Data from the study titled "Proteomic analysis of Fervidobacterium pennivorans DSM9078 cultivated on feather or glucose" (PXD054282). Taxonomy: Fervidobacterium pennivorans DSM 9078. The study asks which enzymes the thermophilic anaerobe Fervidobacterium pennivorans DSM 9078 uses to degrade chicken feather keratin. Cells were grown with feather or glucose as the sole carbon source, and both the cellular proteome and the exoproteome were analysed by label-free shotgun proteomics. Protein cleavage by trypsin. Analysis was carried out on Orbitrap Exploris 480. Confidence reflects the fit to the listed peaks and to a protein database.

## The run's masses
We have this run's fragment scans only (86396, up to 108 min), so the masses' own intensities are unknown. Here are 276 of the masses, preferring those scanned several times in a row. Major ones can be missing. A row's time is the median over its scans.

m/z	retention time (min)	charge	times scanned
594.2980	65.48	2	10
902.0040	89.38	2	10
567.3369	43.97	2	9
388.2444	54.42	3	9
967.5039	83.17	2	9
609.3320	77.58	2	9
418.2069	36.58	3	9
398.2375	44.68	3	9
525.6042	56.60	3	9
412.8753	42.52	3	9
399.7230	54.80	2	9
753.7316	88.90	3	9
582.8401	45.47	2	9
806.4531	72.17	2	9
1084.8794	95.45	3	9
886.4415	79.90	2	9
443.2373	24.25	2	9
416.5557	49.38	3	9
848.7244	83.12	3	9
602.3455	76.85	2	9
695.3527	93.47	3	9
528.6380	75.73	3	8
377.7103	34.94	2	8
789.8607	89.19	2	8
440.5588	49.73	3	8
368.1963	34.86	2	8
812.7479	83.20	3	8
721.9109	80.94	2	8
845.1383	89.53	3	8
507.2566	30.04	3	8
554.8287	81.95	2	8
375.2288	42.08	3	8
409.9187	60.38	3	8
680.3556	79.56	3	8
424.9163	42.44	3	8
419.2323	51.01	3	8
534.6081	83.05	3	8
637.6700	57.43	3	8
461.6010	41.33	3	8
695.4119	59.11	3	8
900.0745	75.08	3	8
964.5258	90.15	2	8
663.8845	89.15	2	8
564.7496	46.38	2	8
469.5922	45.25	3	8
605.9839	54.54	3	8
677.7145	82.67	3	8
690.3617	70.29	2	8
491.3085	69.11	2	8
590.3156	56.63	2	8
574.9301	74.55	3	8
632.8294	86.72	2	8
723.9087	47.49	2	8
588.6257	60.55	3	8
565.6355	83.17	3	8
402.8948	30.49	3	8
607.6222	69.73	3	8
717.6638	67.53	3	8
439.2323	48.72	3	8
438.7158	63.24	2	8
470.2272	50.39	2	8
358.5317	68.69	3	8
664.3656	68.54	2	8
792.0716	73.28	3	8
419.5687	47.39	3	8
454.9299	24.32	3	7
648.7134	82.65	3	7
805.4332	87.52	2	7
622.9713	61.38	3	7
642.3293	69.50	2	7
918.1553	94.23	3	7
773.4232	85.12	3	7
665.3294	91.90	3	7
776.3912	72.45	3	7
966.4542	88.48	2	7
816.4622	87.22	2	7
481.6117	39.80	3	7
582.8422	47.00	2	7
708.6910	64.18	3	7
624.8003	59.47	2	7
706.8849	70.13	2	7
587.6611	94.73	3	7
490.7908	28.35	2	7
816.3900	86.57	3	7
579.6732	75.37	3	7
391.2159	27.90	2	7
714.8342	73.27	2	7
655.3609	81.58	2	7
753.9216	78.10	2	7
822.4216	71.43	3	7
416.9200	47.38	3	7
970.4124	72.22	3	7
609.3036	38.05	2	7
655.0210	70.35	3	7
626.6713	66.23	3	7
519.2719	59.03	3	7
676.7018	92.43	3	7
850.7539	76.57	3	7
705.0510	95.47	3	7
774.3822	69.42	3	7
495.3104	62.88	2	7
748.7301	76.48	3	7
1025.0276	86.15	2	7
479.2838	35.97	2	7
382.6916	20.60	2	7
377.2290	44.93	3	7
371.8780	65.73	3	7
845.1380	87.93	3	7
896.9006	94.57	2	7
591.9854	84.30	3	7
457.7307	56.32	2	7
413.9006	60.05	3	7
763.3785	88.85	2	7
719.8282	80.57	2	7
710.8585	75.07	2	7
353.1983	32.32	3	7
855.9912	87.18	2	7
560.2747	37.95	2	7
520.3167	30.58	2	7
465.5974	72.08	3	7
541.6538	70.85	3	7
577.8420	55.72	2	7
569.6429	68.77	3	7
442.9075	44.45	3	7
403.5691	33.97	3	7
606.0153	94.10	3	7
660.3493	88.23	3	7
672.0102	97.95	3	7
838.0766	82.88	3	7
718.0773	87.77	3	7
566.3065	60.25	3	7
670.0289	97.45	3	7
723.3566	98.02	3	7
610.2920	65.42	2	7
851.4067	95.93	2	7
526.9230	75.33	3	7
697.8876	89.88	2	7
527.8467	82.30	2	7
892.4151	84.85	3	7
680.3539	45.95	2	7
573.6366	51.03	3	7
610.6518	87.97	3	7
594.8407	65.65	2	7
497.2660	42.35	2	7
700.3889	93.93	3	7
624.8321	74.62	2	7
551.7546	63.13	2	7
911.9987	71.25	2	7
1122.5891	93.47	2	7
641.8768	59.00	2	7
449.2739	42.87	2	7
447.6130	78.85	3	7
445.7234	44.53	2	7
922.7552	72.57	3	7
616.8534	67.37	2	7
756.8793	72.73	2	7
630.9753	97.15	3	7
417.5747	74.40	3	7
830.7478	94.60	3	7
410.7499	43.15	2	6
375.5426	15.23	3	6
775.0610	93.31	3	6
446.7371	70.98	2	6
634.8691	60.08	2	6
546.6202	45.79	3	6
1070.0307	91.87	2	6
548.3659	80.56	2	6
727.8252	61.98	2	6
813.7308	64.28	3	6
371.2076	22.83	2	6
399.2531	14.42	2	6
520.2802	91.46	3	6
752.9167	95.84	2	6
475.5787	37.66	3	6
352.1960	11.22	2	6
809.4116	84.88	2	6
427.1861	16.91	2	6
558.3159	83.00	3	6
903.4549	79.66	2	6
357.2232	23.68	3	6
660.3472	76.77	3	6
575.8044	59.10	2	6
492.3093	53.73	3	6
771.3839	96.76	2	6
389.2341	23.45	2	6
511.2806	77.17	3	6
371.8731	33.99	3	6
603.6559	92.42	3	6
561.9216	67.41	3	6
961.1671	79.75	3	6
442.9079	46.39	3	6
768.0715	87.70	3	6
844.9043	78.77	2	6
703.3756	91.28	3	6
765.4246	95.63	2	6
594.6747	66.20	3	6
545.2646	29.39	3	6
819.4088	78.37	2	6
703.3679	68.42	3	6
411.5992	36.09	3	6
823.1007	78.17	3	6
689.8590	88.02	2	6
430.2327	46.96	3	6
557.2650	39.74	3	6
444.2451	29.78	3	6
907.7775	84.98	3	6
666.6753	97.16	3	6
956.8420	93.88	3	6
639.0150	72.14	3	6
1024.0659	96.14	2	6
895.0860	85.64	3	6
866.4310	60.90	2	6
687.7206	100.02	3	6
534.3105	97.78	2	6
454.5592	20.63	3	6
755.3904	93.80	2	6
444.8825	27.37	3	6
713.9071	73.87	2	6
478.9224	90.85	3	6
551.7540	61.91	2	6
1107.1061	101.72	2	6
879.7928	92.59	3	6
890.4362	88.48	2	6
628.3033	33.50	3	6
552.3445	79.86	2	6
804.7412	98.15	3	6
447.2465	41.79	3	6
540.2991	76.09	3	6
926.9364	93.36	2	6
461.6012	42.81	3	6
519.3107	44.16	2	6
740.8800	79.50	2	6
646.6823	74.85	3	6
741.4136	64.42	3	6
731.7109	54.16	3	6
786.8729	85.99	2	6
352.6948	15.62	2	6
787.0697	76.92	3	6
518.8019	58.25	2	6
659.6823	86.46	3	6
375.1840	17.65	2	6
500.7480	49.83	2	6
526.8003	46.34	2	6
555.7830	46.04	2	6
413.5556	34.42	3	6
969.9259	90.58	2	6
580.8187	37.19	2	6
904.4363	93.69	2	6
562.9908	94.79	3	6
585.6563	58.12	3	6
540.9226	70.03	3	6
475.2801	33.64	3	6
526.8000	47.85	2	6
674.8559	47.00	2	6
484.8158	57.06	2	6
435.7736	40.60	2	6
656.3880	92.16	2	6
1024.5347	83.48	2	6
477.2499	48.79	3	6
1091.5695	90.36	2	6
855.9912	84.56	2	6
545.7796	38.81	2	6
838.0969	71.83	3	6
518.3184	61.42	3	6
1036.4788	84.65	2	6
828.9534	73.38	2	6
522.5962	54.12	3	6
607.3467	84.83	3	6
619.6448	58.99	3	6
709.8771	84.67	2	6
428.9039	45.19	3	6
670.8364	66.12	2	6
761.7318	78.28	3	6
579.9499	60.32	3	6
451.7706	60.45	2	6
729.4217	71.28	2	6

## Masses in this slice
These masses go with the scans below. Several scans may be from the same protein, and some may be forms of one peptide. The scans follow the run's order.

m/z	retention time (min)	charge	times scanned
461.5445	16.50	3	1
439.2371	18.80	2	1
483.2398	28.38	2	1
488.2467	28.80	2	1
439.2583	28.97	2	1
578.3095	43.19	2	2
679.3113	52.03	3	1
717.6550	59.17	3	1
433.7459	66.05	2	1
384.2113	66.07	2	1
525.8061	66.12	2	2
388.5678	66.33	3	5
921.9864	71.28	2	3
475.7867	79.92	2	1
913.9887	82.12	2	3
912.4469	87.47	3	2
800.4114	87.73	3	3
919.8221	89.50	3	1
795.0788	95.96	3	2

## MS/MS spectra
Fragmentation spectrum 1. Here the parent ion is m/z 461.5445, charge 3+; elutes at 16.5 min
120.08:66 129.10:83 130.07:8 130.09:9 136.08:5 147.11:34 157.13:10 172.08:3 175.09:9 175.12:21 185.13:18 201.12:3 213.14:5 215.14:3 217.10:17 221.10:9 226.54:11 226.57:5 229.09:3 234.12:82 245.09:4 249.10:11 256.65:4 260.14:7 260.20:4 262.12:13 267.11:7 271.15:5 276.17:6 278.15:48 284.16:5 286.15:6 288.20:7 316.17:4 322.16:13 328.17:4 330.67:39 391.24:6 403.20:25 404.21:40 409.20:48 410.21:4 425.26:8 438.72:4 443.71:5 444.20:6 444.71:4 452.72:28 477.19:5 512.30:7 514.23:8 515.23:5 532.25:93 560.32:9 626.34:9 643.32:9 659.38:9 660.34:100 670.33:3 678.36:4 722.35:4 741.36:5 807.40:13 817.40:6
Peptide call: EHNNFDNSHIR 90%
Source protein: Aspartate carbamoyltransferase (Ferpe_0278, H9UA76)
Annotated peaks: 120.08 (imm(F)), 175.12 (y1), 213.14 (y3²⁺), 249.10 (b2-H2O), 256.65 (y4²⁺), 267.11 (b2), 288.20 (y2), 425.26 (y3), 477.19 (b4-H2O), 512.30 (y4), 626.34 (y5), 741.36 (y6)

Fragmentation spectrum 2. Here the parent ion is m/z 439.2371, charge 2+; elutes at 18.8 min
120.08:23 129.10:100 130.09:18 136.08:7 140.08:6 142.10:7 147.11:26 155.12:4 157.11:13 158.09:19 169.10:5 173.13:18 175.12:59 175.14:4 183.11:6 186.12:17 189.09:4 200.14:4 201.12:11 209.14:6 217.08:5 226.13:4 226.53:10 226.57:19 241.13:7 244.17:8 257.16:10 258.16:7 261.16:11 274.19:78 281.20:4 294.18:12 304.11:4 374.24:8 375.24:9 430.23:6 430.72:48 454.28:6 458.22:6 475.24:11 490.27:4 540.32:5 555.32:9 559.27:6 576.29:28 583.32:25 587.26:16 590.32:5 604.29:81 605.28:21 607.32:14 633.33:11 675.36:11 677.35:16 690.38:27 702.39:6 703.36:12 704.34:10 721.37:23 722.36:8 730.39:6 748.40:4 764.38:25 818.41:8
Peptide call: RNGFEVR 99%
Source protein: Aspartate carbamoyltransferase (Ferpe_0278, H9UA76)
Annotated peaks: 120.08 (imm(F)), 157.11 (y1-H2O), 158.09 (y1-NH3), 175.12 (y1), 257.16 (y2-NH3), 274.19 (y2), 430.23 (precursor-H2O²⁺), 430.72 (precursor-NH3²⁺), 458.22 (b4-NH3), 475.24 (b4), 576.29 (a5), 587.26 (b5-NH3), 604.29 (b5), 607.32 (y5), 675.36 (a6), 703.36 (b6), 704.34 (y6-NH3), 721.37 (y6)

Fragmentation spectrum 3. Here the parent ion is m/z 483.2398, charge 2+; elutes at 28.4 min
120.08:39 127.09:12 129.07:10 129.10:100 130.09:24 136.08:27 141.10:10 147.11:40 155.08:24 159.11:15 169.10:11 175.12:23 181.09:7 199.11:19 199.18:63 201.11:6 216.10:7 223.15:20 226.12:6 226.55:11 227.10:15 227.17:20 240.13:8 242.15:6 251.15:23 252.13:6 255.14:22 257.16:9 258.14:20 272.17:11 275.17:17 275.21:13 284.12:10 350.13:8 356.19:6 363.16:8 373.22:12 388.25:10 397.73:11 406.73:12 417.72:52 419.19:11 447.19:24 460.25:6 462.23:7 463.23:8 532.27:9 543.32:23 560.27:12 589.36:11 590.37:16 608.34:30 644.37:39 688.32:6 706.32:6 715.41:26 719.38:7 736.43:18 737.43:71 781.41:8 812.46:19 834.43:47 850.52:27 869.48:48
Peptide call: MPEGYIQK 99%
Source protein: Aspartate carbamoyltransferase (Ferpe_0278, H9UA76)
Annotated peaks: 129.10 (y1-H2O), 130.09 (y1-NH3), 136.08 (imm(Y)), 147.11 (y1), 201.11 (a2), 257.16 (y2-H2O), 258.14 (y2-NH3), 275.17 (y2), 284.12 (internal PEG), 350.13 (internal EGY), 388.25 (y3), 417.72 (y7²⁺), 447.19 (internal PEGY), 462.23 (internal GYIQ), 560.27 (internal PEGYI), 608.34 (y5), 834.43 (y7)

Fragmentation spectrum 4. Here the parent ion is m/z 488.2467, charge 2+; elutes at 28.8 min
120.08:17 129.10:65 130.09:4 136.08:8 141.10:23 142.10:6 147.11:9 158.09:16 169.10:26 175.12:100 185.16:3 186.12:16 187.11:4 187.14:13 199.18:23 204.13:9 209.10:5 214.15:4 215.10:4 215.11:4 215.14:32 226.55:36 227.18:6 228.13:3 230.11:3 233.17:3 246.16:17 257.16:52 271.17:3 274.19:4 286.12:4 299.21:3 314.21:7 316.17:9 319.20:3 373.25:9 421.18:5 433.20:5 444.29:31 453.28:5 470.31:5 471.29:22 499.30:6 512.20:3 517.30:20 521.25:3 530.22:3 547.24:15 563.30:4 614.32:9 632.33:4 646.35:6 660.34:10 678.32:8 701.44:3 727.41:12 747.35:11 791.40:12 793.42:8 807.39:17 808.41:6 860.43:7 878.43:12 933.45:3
Peptide call: PAFINGGDGK 99%
Source protein: Aspartate carbamoyltransferase (Ferpe_0278, H9UA76)
Annotated peaks: 120.08 (imm(F)), 129.10 (y1-H2O), 130.09 (y1-NH3), 141.10 (a2), 147.11 (y1), 169.10 (b2), 186.12 (y2-H2O), 187.11 (y2-NH3), 204.13 (y2), 316.17 (b3), 433.20 (y5), 530.22 (y6-NH3), 547.24 (y6), 660.34 (y7), 807.39 (y8), 860.43 (y9-H2O), 878.43 (y9)

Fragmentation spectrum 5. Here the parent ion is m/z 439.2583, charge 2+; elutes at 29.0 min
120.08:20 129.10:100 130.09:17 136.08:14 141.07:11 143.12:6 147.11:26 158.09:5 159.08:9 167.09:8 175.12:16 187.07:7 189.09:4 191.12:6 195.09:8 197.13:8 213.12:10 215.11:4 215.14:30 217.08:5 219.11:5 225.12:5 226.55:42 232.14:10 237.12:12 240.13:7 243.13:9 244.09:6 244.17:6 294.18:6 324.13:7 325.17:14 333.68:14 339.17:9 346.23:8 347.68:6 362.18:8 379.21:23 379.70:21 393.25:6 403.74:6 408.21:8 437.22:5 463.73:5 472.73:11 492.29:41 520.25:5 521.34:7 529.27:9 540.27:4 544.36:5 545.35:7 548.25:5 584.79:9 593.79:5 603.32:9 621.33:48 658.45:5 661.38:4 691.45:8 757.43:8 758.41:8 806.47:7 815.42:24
Peptide call: ADGLKVFK 90%
Source protein: Aspartate carbamoyltransferase (Ferpe_0278, H9UA76)
Annotated peaks: 120.08 (imm(F)), 129.10 (y1-H2O), 130.09 (y1-NH3), 147.11 (y1), 159.08 (a2), 187.07 (b2), 244.09 (b3), 294.18 (y2), 339.17 (b4-H2O), 346.23 (y6²⁺), 393.25 (y3), 403.74 (y7²⁺), 521.34 (y4), 691.45 (y6), 806.47 (y7)
Likely co-fragmented peptide: KELEGHELFGR, 3+, precursor 438.90. Ions: 175.12 (y1), 232.14 (y2), 379.21 (y3), 492.29 (y4), 621.33 (y5), 815.42 (y7)

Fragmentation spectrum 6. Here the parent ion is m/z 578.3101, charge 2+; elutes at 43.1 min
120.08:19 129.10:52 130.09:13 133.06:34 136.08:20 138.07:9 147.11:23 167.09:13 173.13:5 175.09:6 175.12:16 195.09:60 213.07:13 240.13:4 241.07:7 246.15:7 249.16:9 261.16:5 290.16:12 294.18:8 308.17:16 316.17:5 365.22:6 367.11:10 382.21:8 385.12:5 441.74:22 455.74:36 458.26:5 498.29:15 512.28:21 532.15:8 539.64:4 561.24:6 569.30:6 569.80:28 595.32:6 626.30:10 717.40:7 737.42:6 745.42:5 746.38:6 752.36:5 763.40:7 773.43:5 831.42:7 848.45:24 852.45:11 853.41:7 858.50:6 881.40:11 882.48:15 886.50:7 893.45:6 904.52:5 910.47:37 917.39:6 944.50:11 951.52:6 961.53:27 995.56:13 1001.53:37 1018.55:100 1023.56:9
Peptide call: HGIMRPAFIN 99%
Source protein: Aspartate carbamoyltransferase (Ferpe_0278, H9UA76)
Annotated peaks: 120.08 (imm(F)), 133.06 (y1), 167.09 (a2), 195.09 (b2), 246.15 (y2), 261.16 (internal FI), 290.16 (b3-H2O), 308.17 (b3), 316.17 (internal PAF), 382.21 (b7²⁺), 455.74 (b8²⁺), 458.26 (internal GIMR), 498.29 (internal IMRP), 512.28 (b9²⁺), 569.30 (precursor-H2O²⁺), 569.80 (precursor-NH3²⁺), 595.32 (b5), 717.40 (y6), 746.38 (b7-NH3), 763.40 (b7), 831.42 (y7-NH3), 848.45 (y7), 882.48 (a8), 893.45 (b8-NH3), 910.47 (b8), 944.50 (y8-NH3), 961.53 (y8), 995.56 (a9), 1001.53 (y9-NH3), 1018.55 (y9), 1023.56 (b9)

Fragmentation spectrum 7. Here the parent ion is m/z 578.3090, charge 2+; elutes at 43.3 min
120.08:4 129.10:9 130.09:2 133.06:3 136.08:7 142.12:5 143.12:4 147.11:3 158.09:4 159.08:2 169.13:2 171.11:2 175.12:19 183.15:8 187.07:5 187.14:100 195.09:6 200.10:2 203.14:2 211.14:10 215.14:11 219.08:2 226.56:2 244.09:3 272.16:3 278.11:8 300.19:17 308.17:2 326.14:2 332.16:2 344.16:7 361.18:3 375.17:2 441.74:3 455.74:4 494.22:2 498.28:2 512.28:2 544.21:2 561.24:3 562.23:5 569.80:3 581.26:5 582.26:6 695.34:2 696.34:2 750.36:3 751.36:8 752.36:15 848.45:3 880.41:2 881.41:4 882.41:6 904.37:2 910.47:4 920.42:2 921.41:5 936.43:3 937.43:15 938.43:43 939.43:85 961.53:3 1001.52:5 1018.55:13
The same precursor as scan 6 and at about the same time. Recurring here: scan 6's b3, b8, b8²⁺, b9²⁺, y1, y7, y8 and y9.
Peptide call: HGIMRPAFIN 70%
Source protein: Aspartate carbamoyltransferase (Ferpe_0278, H9UA76), if the peptide is right
Annotated peaks: 120.08 (imm(F)), 133.06 (y1), 195.09 (b2), 308.17 (b3), 455.74 (b8²⁺), 512.28 (b9²⁺), 569.80 (precursor-NH3²⁺), 848.45 (y7), 910.47 (b8), 961.53 (y8), 1001.52 (y9-NH3), 1018.55 (y9)

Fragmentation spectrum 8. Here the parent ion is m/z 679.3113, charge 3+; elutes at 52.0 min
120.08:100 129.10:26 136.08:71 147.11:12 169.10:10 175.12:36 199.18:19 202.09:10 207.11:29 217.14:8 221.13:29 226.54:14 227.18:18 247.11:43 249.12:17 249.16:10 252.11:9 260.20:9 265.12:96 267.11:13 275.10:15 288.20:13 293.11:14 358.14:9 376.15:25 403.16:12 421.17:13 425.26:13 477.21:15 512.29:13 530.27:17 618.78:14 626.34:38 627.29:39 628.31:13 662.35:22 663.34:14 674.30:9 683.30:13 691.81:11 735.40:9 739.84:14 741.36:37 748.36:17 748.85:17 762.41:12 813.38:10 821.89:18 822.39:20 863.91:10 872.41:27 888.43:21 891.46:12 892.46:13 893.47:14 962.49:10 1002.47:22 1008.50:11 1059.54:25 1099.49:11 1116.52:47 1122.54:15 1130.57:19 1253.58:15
Compared with scan 1, the neutral mass is about 653.30 Da heavier. Recurring here: scan 1's y1, y2, y3, y4, y5 and y6.
Peptide call: EYTFLEHNNFDNSHIR 99%
Source protein: Aspartate carbamoyltransferase (Ferpe_0278, H9UA76)
Annotated peaks: 120.08 (imm(F)), 136.08 (imm(Y)), 175.12 (y1), 221.13 (internal TF-CO), 249.12 (internal TF), 252.11 (internal HN), 265.12 (a2), 267.11 (internal EH), 275.10 (b2-H2O), 288.20 (y2), 293.11 (b2), 376.15 (b3-H2O), 425.26 (y3), 512.29 (y4), 618.78 (y10-NH3²⁺), 626.34 (y5), 627.29 (y10²⁺), 683.30 (y11-NH3²⁺), 691.81 (y11²⁺), 739.84 (y12-NH3²⁺), 741.36 (y6), 748.36 (y12²⁺), 748.85 (y12²⁺ M+1), 813.38 (y13-NH3²⁺), 821.89 (y13²⁺), 822.39 (y13²⁺ M+1), 863.91 (y14-NH3²⁺), 872.41 (y14²⁺), 888.43 (y7), 1002.47 (y8), 1099.49 (y9-NH3), 1116.52 (y9), 1253.58 (y10)

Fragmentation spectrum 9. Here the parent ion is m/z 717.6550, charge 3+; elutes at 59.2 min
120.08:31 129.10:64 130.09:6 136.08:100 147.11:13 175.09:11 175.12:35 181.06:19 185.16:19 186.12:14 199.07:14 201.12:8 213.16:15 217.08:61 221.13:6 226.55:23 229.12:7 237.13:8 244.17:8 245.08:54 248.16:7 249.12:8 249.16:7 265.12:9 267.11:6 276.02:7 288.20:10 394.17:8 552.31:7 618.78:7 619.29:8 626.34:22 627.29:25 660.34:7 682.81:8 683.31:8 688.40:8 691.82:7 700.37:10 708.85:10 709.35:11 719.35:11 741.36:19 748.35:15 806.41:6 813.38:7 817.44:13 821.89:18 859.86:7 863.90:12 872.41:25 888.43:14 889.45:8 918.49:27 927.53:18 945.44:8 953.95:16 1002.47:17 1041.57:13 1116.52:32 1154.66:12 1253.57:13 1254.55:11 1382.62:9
Compared with scan 8, this peptide measures about 115.03 Da heavier. Shared peaks include scan 8's y8, y9, y10, y10²⁺, y11²⁺, y12²⁺, y13²⁺ and y14²⁺.
Peptide call: DEYTFLEHNNFDNSHIR 99%
Source protein: Aspartate carbamoyltransferase (Ferpe_0278, H9UA76)
Annotated peaks: 120.08 (imm(F)), 136.08 (imm(Y)), 175.12 (y1), 217.08 (a2), 221.13 (internal TF-CO), 237.13 (internal YT-CO), 245.08 (b2), 249.12 (internal TF), 265.12 (internal YT), 267.11 (internal EH), 288.20 (y2), 618.78 (y10-NH3²⁺), 626.34 (y5), 627.29 (y10²⁺), 682.81 (y11-H2O²⁺), 683.31 (y11-H2O²⁺ M+1), 691.82 (y11²⁺), 741.36 (y6), 748.35 (y12²⁺), 813.38 (y13-NH3²⁺), 821.89 (y13²⁺), 863.90 (y14-NH3²⁺), 872.41 (y14²⁺), 888.43 (y7), 953.95 (y15²⁺), 1002.47 (y8), 1116.52 (y9), 1253.57 (y10), 1382.62 (y11)

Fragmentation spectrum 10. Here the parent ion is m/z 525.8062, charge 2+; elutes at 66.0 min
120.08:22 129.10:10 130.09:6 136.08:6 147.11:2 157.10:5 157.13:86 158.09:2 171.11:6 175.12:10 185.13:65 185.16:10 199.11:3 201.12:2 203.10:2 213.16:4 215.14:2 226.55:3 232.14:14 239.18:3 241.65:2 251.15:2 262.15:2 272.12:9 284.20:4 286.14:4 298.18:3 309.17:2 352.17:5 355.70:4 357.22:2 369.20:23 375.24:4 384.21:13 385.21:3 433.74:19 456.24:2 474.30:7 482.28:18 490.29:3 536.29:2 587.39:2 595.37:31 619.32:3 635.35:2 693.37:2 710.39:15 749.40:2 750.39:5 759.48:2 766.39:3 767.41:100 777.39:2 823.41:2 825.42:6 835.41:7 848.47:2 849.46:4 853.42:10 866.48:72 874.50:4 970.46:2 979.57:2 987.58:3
Peptide call: ALVGDLLHGR 99%
Source protein: Aspartate carbamoyltransferase (Ferpe_0278, H9UA76)
Annotated peaks: 129.10 (internal VG-CO), 157.10 (internal VG), 157.13 (a2), 158.09 (y1-NH3), 175.12 (y1), 185.13 (b2), 213.16 (internal LV), 232.14 (y2), 251.15 (internal LH), 272.12 (internal VGD), 284.20 (b3), 286.14 (internal GDL), 298.18 (y5²⁺), 352.17 (y3-NH3), 355.70 (y6²⁺), 369.20 (y3), 384.21 (y7²⁺), 385.21 (internal LVGD), 433.74 (y8²⁺), 456.24 (b5), 482.28 (y4), 490.29 (y9²⁺), 595.37 (y5), 693.37 (y6-NH3), 710.39 (y6), 749.40 (y7-H2O), 750.39 (y7-NH3), 767.41 (y7), 848.47 (y8-H2O), 866.48 (y8), 979.57 (y9)

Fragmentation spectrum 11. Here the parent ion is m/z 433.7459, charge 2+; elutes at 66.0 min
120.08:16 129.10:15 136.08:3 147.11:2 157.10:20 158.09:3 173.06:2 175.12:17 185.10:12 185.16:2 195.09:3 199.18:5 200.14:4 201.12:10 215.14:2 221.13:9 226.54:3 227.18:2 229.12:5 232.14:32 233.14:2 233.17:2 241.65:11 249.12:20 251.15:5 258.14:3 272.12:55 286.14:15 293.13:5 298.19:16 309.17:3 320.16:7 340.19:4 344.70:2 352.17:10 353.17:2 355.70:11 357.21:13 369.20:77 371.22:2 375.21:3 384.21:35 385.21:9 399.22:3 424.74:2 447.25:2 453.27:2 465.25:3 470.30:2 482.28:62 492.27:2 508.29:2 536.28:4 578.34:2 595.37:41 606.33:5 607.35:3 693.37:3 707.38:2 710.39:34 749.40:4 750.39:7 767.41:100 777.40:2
Relative to scan 10, this peptide measures about 184.12 Da lighter. Shared peaks include that scan's y3, y4, y5, y5²⁺, y6, y6²⁺, y7 and y7²⁺. Moved by the same mass: scan 10's b5 to 272.12 (b3 here).
Peptide call: VGDLLHGR 99%
Source protein: Aspartate carbamoyltransferase (Ferpe_0278, H9UA76)
Annotated peaks: 129.10 (a2), 157.10 (b2), 158.09 (y1-NH3), 173.06 (internal GD), 175.12 (y1), 195.09 (internal HG), 199.18 (internal LL-CO), 201.12 (internal DL-CO), 227.18 (internal LL), 229.12 (internal DL), 232.14 (y2), 241.65 (y4²⁺), 251.15 (internal LH), 272.12 (b3), 286.14 (internal GDL), 298.19 (y5²⁺), 352.17 (y3-NH3), 355.70 (y6²⁺), 357.21 (a4), 369.20 (y3), 375.21 (y7-H2O²⁺), 384.21 (y7²⁺), 385.21 (b4), 399.22 (internal GDLL), 424.74 (precursor-H2O²⁺), 465.25 (y4-NH3), 482.28 (y4), 578.34 (y5-NH3), 595.37 (y5), 693.37 (y6-NH3), 710.39 (y6), 749.40 (y7-H2O), 750.39 (y7-NH3), 767.41 (y7)

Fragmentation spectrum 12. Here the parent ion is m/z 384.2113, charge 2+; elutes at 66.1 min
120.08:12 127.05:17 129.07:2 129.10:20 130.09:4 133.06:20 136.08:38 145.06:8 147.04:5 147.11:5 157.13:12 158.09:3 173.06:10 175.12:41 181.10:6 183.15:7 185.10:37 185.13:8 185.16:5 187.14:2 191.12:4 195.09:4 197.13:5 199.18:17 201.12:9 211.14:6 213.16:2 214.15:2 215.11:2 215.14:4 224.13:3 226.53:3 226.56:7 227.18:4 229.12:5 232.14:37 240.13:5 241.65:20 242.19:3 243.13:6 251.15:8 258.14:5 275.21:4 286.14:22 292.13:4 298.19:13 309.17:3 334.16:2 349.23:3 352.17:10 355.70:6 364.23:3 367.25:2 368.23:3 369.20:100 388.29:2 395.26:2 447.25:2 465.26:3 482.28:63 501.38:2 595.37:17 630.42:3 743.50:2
Against scan 11, the neutral mass is about 99.07 Da lighter. The peaks in common include that scan's y1, y2, y3, y4, y4²⁺, y5, y5²⁺ and y6²⁺. Shifted by that mass: that scan's b3 to 173.06 (b2 here), b4 to 286.14 (b3 here).
Peptide call: GDLLHGR 99%
Source protein: Aspartate carbamoyltransferase (Ferpe_0278, H9UA76)
Annotated peaks: 145.06 (a2), 158.09 (y1-NH3), 173.06 (b2), 175.12 (y1), 195.09 (internal HG), 199.18 (internal LL-CO), 201.12 (internal DL-CO), 215.11 (y2-NH3), 227.18 (internal LL), 229.12 (internal DL), 232.14 (y2), 241.65 (y4²⁺), 251.15 (internal LH), 258.14 (a3), 286.14 (b3), 298.19 (y5²⁺), 352.17 (y3-NH3), 355.70 (y6²⁺), 364.23 (internal LLH), 369.20 (y3), 465.26 (y4-NH3), 482.28 (y4), 595.37 (y5)

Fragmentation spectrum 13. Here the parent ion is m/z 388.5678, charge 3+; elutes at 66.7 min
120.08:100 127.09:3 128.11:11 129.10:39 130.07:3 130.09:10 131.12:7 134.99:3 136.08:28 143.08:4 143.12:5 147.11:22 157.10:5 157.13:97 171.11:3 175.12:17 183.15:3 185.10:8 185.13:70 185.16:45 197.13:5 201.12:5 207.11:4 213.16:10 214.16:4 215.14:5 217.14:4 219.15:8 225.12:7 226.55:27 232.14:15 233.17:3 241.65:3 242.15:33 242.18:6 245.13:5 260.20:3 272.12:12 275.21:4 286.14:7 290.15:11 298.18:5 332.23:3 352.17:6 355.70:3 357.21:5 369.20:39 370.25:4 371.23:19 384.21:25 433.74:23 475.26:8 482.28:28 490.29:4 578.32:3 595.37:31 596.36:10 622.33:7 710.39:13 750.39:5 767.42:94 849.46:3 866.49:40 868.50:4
Against scan 10, this peptide measures about 113.08 Da heavier. Shared peaks include that scan's y5²⁺, y6, y6²⁺, y7, y7²⁺, y8, y8²⁺ and y9²⁺.
Peptide call: IALVGDLLHGR 99%
Source protein: Aspartate carbamoyltransferase (Ferpe_0278, H9UA76)
Annotated peaks: 129.10 (internal VG-CO), 157.10 (internal VG), 157.13 (a2), 175.12 (y1), 185.10 (y3²⁺), 185.13 (b2), 185.16 (internal LV-CO), 213.16 (internal LV), 232.14 (y2), 241.65 (y4²⁺), 272.12 (internal VGD), 286.14 (internal GDL), 298.18 (y5²⁺), 352.17 (y3-NH3), 355.70 (y6²⁺), 369.20 (y3), 384.21 (y7²⁺), 433.74 (y8²⁺), 482.28 (y4), 490.29 (y9²⁺), 595.37 (y5), 710.39 (y6), 750.39 (y7-NH3), 767.42 (y7), 849.46 (y8-NH3), 866.49 (y8)

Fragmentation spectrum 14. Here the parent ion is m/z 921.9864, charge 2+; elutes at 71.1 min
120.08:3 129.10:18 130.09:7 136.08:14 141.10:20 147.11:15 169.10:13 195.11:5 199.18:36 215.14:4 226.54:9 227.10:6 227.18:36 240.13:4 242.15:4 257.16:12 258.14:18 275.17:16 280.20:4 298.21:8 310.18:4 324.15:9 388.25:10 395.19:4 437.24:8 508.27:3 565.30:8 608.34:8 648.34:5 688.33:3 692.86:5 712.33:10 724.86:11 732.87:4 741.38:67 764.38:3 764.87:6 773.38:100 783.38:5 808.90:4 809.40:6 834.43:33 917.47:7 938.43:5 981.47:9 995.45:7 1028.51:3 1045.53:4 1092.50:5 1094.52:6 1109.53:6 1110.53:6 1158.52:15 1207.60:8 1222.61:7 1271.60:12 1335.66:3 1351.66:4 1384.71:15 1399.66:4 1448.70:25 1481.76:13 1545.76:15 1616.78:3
Relative to scan 3, the neutral mass is about 877.49 Da heavier. Recurring here: scan 3's y1, y2, y3, y5 and y7.
Peptide call: LIAPPELQM(+15.99)PEGYIQK 99%
Source protein: Aspartate carbamoyltransferase (Ferpe_0278, H9UA76)
Annotated peaks: 129.10 (y1-H2O), 130.09 (y1-NH3), 136.08 (imm(Y)), 141.10 (internal AP-CO), 147.11 (y1), 169.10 (internal AP), 195.11 (internal PP), 199.18 (a2), 227.10 (internal PE), 227.18 (b2), 242.15 (internal LQ), 257.16 (y2-H2O), 258.14 (y2-NH3), 275.17 (y2), 280.20 (b3-H2O), 298.21 (b3), 324.15 (internal PPE), 388.25 (y3), 395.19 (internal APPE), 437.24 (internal PPEL), 565.30 (internal PPELQ), 608.34 (y5), 688.33 (internal PEGYIQ), 692.86 (y12-CH4SO²⁺), 712.33 (internal PPELQM(+15.99)), 724.86 (y12²⁺), 741.38 (y13-CH4SO²⁺), 764.38 (y13-H2O²⁺), 764.87 (y13-NH3²⁺), 773.38 (y13²⁺), 808.90 (y14²⁺), 809.40 (y14²⁺ M+1), 834.43 (y7), 917.47 (y8-CH4SO), 981.47 (y8), 1045.53 (y9-CH4SO), 1092.50 (y9-NH3), 1109.53 (y9), 1110.53 (y9 M+1), 1222.61 (y10), 1351.66 (y11), 1384.71 (y12-CH4SO), 1448.70 (y12), 1481.76 (y13-CH4SO), 1545.76 (y13), 1616.78 (y14)

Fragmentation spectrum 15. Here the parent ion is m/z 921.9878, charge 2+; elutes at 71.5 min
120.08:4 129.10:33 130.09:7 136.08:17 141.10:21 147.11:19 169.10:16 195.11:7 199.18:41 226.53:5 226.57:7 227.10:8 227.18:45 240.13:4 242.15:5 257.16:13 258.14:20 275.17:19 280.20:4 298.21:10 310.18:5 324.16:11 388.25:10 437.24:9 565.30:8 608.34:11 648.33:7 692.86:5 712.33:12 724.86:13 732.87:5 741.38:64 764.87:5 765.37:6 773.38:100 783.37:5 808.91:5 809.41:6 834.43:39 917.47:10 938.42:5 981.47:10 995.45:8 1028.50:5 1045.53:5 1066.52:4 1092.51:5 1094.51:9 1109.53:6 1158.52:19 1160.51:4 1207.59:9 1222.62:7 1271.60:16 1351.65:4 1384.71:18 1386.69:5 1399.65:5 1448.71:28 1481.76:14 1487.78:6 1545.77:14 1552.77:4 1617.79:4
The same precursor as scan 14 and at about the same time. The peaks in common include scan 14's y9, y10, y11, y12, y12²⁺, y13, y13²⁺ and y14²⁺.
Peptide call: LIAPPELQM(+15.99)PEGYIQK 99%
Source protein: Aspartate carbamoyltransferase (Ferpe_0278, H9UA76)
Annotated peaks: 129.10 (y1-H2O), 130.09 (y1-NH3), 136.08 (imm(Y)), 141.10 (internal AP-CO), 147.11 (y1), 169.10 (internal AP), 195.11 (internal PP), 199.18 (a2), 227.10 (internal PE), 227.18 (b2), 242.15 (internal LQ), 257.16 (y2-H2O), 258.14 (y2-NH3), 275.17 (y2), 280.20 (b3-H2O), 298.21 (b3), 324.16 (internal PPE), 388.25 (y3), 437.24 (internal PPEL), 565.30 (internal PPELQ), 608.34 (y5), 692.86 (y12-CH4SO²⁺), 712.33 (internal PPELQM(+15.99)), 724.86 (y12²⁺), 741.38 (y13-CH4SO²⁺), 764.87 (y13-NH3²⁺), 765.37 (y13-NH3²⁺ M+1), 773.38 (y13²⁺), 808.91 (y14²⁺), 809.41 (y14²⁺ M+1), 834.43 (y7), 917.47 (y8-CH4SO), 981.47 (y8), 1045.53 (y9-CH4SO), 1092.51 (y9-NH3), 1109.53 (y9), 1222.62 (y10), 1351.65 (y11), 1384.71 (y12-CH4SO), 1448.71 (y12), 1481.76 (y13-CH4SO), 1545.77 (y13)

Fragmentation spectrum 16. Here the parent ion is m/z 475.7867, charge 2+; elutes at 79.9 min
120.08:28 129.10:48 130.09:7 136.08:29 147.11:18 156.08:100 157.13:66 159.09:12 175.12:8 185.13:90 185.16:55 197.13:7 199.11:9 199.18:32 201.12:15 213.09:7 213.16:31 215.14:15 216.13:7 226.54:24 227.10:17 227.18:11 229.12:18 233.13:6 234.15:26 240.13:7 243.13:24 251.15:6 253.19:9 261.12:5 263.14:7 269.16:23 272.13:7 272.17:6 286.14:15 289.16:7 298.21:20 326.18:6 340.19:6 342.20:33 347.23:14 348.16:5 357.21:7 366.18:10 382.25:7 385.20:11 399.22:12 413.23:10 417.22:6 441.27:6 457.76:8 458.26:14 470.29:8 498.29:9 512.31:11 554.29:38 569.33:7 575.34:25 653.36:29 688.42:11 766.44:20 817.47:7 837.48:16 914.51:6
Compared with scan 13, this peptide measures about 213.12 Da lighter. Recurring here: that scan's b2. Shifted by that mass: scan 13's y3 to 156.08 (y1 here), y4 to 269.16 (y2 here), y5 to 382.25 (y3 here), y7 to 554.29 (y5 here), y8 to 653.36 (y6 here).
Peptide call: IALVGDLLH 99%
Source protein: Aspartate carbamoyltransferase (Ferpe_0278, H9UA76)
Annotated peaks: 156.08 (y1), 157.13 (a2), 185.13 (b2), 240.13 (y4-H2O²⁺), 251.15 (y2-H2O), 269.16 (y2), 272.13 (internal VGD), 286.14 (internal GDL), 298.21 (b3), 342.20 (internal DLL), 382.25 (y3), 399.22 (internal GDLL), 554.29 (y5), 569.33 (b6), 653.36 (y6), 766.44 (y7), 837.48 (y8)

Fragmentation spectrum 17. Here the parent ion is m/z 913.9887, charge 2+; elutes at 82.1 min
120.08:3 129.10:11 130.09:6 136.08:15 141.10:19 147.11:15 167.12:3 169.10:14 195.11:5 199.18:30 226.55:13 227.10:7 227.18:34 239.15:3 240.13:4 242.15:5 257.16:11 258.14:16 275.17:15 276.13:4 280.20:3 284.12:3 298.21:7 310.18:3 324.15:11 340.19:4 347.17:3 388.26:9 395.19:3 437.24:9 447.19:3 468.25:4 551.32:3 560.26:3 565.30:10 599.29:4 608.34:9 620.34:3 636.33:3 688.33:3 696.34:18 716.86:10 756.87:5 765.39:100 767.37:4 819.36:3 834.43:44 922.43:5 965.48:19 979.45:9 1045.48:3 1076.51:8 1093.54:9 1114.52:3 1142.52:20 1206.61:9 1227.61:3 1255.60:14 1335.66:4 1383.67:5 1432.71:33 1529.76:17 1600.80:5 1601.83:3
Compared with scan 14, the neutral mass is about 16.00 Da lighter. Recurring here: that scan's b2, b3, y1, y2, y3, y5 and y7. Moved by the same mass: scan 14's y8 to 965.48, y9 to 1093.54, y10 to 1206.61, y11 to 1335.66, y12 to 1432.71.
Peptide call: LIAPPELQMPEGYIQK 99%
Source protein: Aspartate carbamoyltransferase (Ferpe_0278, H9UA76)
Annotated peaks: 129.10 (y1-H2O), 130.09 (y1-NH3), 136.08 (imm(Y)), 141.10 (internal AP-CO), 147.11 (y1), 167.12 (internal PP-CO), 169.10 (internal AP), 195.11 (internal PP), 199.18 (a2), 227.10 (internal PE), 227.18 (b2), 242.15 (internal LQ), 257.16 (y2-H2O), 258.14 (y2-NH3), 275.17 (y2), 280.20 (b3-H2O), 284.12 (internal PEG), 298.21 (b3), 324.15 (internal PPE), 340.19 (internal PEL), 388.26 (y3), 395.19 (internal APPE), 437.24 (internal PPEL), 447.19 (internal PEGY), 468.25 (internal PELQ), 551.32 (y4), 565.30 (internal PPELQ), 599.29 (internal PELQM), 608.34 (y5), 688.33 (internal PEGYIQ), 696.34 (internal PPELQM), 716.86 (y12²⁺), 756.87 (y13-NH3²⁺), 765.39 (y13²⁺), 834.43 (y7), 965.48 (y8), 1076.51 (y9-NH3), 1093.54 (y9), 1206.61 (y10), 1335.66 (y11), 1432.71 (y12), 1529.76 (y13), 1600.80 (y14)

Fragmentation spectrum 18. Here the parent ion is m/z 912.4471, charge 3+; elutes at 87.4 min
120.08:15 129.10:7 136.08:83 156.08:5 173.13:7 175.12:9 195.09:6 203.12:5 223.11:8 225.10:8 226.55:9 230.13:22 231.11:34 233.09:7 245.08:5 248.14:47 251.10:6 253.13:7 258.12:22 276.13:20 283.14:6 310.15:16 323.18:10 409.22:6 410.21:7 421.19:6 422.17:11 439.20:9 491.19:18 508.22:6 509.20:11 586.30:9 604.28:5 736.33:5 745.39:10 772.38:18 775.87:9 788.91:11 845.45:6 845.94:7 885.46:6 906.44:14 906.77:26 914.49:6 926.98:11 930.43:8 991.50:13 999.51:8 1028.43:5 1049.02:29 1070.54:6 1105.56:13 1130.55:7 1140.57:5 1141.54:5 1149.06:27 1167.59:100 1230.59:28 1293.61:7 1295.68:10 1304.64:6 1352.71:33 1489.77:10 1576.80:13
Peptide call: QFYSIDEYLSHGKPANIWYFTR 99%
Source protein: Aspartate carbamoyltransferase (Ferpe_0278, H9UA76)
Annotated peaks: 120.08 (imm(F)), 136.08 (imm(Y)), 175.12 (y1), 195.09 (internal HG), 203.12 (y3-H2O²⁺), 223.11 (internal YS-CO), 225.10 (internal SH), 233.09 (internal YS-H2O), 245.08 (internal DE), 248.14 (a2), 251.10 (internal YS), 258.12 (b2-H2O), 276.13 (b2), 283.14 (internal PAN), 323.18 (internal HGK), 410.21 (internal SHGK), 421.19 (b3-H2O), 422.17 (b3-NH3), 439.20 (b3), 508.22 (b4-H2O), 509.20 (b4-NH3), 586.30 (y4), 736.33 (b6-H2O), 745.39 (y12²⁺), 772.38 (y5), 775.87 (b13-H2O²⁺), 788.91 (y13²⁺), 845.45 (y14²⁺), 845.94 (y14²⁺ M+1), 885.46 (y6), 906.44 (precursor-H2O³⁺), 906.77 (precursor-NH3³⁺), 926.98 (y15²⁺), 991.50 (y16²⁺), 999.51 (y7), 1028.43 (b8-H2O), 1049.02 (y17²⁺), 1070.54 (y8), 1105.56 (y18²⁺), 1140.57 (y19-NH3²⁺), 1149.06 (y19²⁺), 1167.59 (y9), 1230.59 (b20²⁺), 1352.71 (y11), 1489.77 (y12), 1576.80 (y13)

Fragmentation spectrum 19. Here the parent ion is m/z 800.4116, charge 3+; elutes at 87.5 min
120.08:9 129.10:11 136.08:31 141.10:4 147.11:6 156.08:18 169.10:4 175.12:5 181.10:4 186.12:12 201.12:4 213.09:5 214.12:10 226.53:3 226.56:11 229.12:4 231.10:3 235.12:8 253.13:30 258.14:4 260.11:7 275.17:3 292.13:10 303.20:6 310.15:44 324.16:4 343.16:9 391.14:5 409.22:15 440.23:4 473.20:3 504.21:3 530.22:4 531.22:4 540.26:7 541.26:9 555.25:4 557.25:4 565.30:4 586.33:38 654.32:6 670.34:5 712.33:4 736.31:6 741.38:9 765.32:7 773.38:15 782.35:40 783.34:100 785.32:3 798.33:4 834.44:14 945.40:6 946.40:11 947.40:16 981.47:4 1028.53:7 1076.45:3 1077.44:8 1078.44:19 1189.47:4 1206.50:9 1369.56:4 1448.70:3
Compared with scan 15, this peptide measures about 556.25 Da heavier. The peaks in common include that scan's y1, y2, y7, y8, y12 and y13²⁺.
Peptide call: NVEVDLIAPPELQM(+15.99)PEGYIQK 99%
Source protein: Aspartate carbamoyltransferase (Ferpe_0278, H9UA76)
Annotated peaks: 129.10 (y1-H2O), 136.08 (imm(Y)), 147.11 (y1), 186.12 (a2), 214.12 (b2), 258.14 (y2-NH3), 275.17 (y2), 343.16 (b3), 557.25 (b5), 670.34 (b6), 741.38 (y13-CH4SO²⁺), 773.38 (y13²⁺), 834.44 (y7), 981.47 (y8), 1448.70 (y12)

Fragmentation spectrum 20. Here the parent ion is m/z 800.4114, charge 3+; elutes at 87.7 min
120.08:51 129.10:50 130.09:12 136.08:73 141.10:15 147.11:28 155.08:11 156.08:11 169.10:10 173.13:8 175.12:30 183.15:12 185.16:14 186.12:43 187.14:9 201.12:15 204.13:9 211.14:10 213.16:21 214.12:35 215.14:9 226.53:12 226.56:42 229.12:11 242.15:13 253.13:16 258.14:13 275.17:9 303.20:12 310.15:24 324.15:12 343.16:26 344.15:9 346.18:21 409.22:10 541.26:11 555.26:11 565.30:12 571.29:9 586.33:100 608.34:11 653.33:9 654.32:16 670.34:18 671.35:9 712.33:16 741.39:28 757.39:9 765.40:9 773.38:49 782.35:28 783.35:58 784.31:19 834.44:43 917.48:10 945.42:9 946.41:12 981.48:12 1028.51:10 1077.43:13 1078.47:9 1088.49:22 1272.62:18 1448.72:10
The same precursor as scan 19 and at about the same time. Shared peaks include that scan's b3, b6, y1, y2, y7, y8, y12 and y13²⁺.
Peptide call: NVEVDLIAPPELQM(+15.99)PEGYIQK 99%
Source protein: Aspartate carbamoyltransferase (Ferpe_0278, H9UA76)
Annotated peaks: 129.10 (y1-H2O), 130.09 (y1-NH3), 136.08 (imm(Y)), 147.11 (y1), 186.12 (a2), 214.12 (b2), 258.14 (y2-NH3), 275.17 (y2), 324.15 (internal PPE), 343.16 (b3), 555.26 (y9²⁺), 608.34 (y5), 670.34 (b6), 712.33 (internal PPELQM(+15.99)), 741.39 (y13-CH4SO²⁺), 773.38 (y13²⁺), 834.44 (y7), 981.48 (y8), 1448.72 (y12)

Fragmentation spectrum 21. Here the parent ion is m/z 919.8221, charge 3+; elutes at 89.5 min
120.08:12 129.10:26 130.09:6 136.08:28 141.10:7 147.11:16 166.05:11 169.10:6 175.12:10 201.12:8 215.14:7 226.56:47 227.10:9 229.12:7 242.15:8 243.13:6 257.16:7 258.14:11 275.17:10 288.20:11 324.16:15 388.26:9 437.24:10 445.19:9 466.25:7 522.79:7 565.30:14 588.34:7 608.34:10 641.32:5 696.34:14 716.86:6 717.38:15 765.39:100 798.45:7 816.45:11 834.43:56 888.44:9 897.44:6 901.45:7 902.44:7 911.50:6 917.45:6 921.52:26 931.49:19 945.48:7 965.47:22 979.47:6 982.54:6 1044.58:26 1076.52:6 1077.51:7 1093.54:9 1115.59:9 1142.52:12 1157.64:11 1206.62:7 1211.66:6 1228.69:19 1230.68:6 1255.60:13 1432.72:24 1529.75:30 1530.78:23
Compared with scan 17, this peptide measures about 930.48 Da heavier. Shared peaks include scan 17's y7, y8, y9, y10, y12, y12²⁺, y13 and y13²⁺. Shifted by that mass: scan 17's b2 to 1157.64 (b10 here), b3 to 1228.69 (b11 here).
Peptide call: VFKNVEVDLIAPPELQMPEGYIQK 99%
Source protein: Aspartate carbamoyltransferase (Ferpe_0278, H9UA76)
Annotated peaks: 120.08 (imm(F)), 129.10 (y1-H2O), 130.09 (y1-NH3), 136.08 (imm(Y)), 141.10 (internal AP-CO), 147.11 (y1), 169.10 (internal AP), 201.12 (internal VE-CO), 215.14 (internal EL-CO), 227.10 (internal PE), 229.12 (internal VE), 242.15 (internal LQ), 243.13 (internal EL), 257.16 (y2-H2O), 258.14 (y2-NH3), 275.17 (y2), 324.16 (internal PPE), 388.26 (y3), 437.24 (internal PPEL), 466.25 (b8²⁺), 522.79 (b9²⁺), 565.30 (internal PPELQ), 588.34 (b5), 608.34 (y5), 696.34 (internal PPELQM), 716.86 (y12²⁺), 717.38 (b6), 765.39 (y13²⁺), 798.45 (b7-H2O), 816.45 (b7), 834.43 (y7), 931.49 (b8), 965.47 (y8), 1044.58 (b9), 1076.52 (y9-NH3), 1077.51 (y9-NH3 M+1), 1093.54 (y9), 1157.64 (b10), 1206.62 (y10), 1211.66 (b11-NH3), 1228.69 (b11), 1432.72 (y12), 1529.75 (y13)

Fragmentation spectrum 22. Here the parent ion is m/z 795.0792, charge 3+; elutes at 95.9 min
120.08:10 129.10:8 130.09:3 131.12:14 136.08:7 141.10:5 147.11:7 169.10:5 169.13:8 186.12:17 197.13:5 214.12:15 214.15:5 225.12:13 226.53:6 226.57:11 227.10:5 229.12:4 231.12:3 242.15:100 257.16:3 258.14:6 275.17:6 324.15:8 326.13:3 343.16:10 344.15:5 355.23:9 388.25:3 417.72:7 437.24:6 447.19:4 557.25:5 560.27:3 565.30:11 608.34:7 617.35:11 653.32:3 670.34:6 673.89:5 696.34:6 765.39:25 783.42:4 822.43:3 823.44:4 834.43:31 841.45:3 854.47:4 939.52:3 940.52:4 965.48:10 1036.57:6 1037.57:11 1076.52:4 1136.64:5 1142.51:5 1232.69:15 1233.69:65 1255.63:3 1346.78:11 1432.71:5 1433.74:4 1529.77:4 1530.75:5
Compared with scan 20, this peptide measures about 16.00 Da lighter. Shared peaks include scan 20's b2, b3, b6, y1, y2, y5 and y7. Moved by the same mass, divided by the ion's charge: that scan's y8 to 965.48, y12 to 1432.71, y13²⁺ to 765.39.
Peptide call: NVEVDLIAPPELQMPEGYIQK 99%
Source protein: Aspartate carbamoyltransferase (Ferpe_0278, H9UA76)
Annotated peaks: 129.10 (y1-H2O), 130.09 (y1-NH3), 136.08 (imm(Y)), 147.11 (y1), 186.12 (a2), 214.12 (b2), 257.16 (y2-H2O), 258.14 (y2-NH3), 275.17 (y2), 324.15 (internal PPE), 326.13 (b3-NH3), 343.16 (b3), 344.15 (internal EVD), 388.25 (y3), 417.72 (y7²⁺), 437.24 (internal PPEL), 447.19 (internal PEGY), 557.25 (b5), 560.27 (internal PEGYI), 565.30 (internal PPELQ), 608.34 (y5), 653.32 (b6-NH3), 670.34 (b6), 696.34 (internal PPELQM), 765.39 (y13²⁺), 783.42 (b7), 834.43 (y7), 854.47 (b8), 965.48 (y8), 1076.52 (y9-NH3), 1432.71 (y12), 1529.77 (y13)

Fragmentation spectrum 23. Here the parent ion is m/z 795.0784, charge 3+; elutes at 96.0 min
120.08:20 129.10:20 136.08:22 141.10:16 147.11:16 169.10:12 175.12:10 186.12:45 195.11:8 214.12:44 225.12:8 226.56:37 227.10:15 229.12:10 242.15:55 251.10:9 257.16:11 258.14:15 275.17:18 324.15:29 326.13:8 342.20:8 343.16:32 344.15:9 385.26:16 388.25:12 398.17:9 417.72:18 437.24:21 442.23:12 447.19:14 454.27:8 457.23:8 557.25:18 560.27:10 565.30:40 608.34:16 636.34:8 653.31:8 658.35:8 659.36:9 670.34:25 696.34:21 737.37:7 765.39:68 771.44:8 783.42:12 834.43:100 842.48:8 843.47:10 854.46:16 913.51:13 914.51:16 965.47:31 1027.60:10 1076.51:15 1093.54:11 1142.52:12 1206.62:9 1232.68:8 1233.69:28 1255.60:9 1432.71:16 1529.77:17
The same precursor as scan 22 and at about the same time. Shared peaks include that scan's y3, y5, y7, y7²⁺, y8, y12, y13 and y13²⁺.
Peptide call: NVEVDLIAPPELQMPEGYIQK 99%
Source protein: Aspartate carbamoyltransferase (Ferpe_0278, H9UA76)
Annotated peaks: 129.10 (y1-H2O), 136.08 (imm(Y)), 141.10 (internal AP-CO), 147.11 (y1), 169.10 (internal AP), 186.12 (a2), 195.11 (internal PP), 214.12 (b2), 227.10 (internal PE), 229.12 (internal VE), 242.15 (internal LQ), 257.16 (y2-H2O), 258.14 (y2-NH3), 275.17 (y2), 324.15 (internal PPE), 326.13 (b3-NH3), 342.20 (internal DLI), 343.16 (b3), 388.25 (y3), 417.72 (y7²⁺), 437.24 (internal PPEL), 442.23 (b4), 447.19 (internal PEGY), 557.25 (b5), 560.27 (internal PEGYI), 565.30 (internal PPELQ), 608.34 (y5), 653.31 (b6-NH3), 670.34 (b6), 696.34 (internal PPELQM), 765.39 (y13²⁺), 783.42 (b7), 834.43 (y7), 854.46 (b8), 965.47 (y8), 1076.51 (y9-NH3), 1093.54 (y9), 1206.62 (y10), 1432.71 (y12), 1529.77 (y13)
Likely co-fragmented peptide: SYFYLAALASDPIR, 2+, precursor 793.91. Ions: 175.12 (y1), 251.10 (b2), 385.26 (y3), 398.17 (b3), 658.35 (y6), 771.44 (y7), 913.51 (y9)

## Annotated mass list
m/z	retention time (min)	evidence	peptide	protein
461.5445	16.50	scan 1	EHNNFDNSHIR	Aspartate carbamoyltransferase (H9UA76)
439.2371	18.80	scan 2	RNGFEVR	Aspartate carbamoyltransferase (H9UA76)
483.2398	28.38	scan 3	MPEGYIQK	Aspartate carbamoyltransferase (H9UA76)
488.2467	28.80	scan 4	PAFINGGDGK	Aspartate carbamoyltransferase (H9UA76)
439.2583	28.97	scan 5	ADGLKVFK	Aspartate carbamoyltransferase (H9UA76)
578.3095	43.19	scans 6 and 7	HGIMRPAFIN	Aspartate carbamoyltransferase (H9UA76)
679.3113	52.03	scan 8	EYTFLEHNNFDNSHIR	Aspartate carbamoyltransferase (H9UA76)
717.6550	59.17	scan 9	DEYTFLEHNNFDNSHIR	Aspartate carbamoyltransferase (H9UA76)
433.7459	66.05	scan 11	VGDLLHGR	Aspartate carbamoyltransferase (H9UA76)
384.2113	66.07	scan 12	GDLLHGR	Aspartate carbamoyltransferase (H9UA76)
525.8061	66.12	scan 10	ALVGDLLHGR	Aspartate carbamoyltransferase (H9UA76)
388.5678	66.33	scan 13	IALVGDLLHGR	Aspartate carbamoyltransferase (H9UA76)
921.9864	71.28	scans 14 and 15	LIAPPELQM(+15.99)PEGYIQK	Aspartate carbamoyltransferase (H9UA76)
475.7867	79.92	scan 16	IALVGDLLH	Aspartate carbamoyltransferase (H9UA76)
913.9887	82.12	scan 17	LIAPPELQMPEGYIQK	Aspartate carbamoyltransferase (H9UA76)
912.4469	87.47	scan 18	QFYSIDEYLSHGKPANIWYFTR	Aspartate carbamoyltransferase (H9UA76)
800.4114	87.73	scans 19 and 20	NVEVDLIAPPELQM(+15.99)PEGYIQK	Aspartate carbamoyltransferase (H9UA76)
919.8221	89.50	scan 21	VFKNVEVDLIAPPELQMPEGYIQK	Aspartate carbamoyltransferase (H9UA76)
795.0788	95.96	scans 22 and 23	NVEVDLIAPPELQMPEGYIQK	Aspartate carbamoyltransferase (H9UA76)

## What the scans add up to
- Scans 1, 2, 3, 4, 5, 6, 8, 9, 10, 11, 12, 13, 14, 15, 16, 17, 18, 19, 20, 21, 22 and 23: 17 peptides of Aspartate carbamoyltransferase (Ferpe_0278, H9UA76). These scans cover residues 134-148, 158-185, 191-219 and 222-250 of its 522 residues. Scan 7 may belong here too.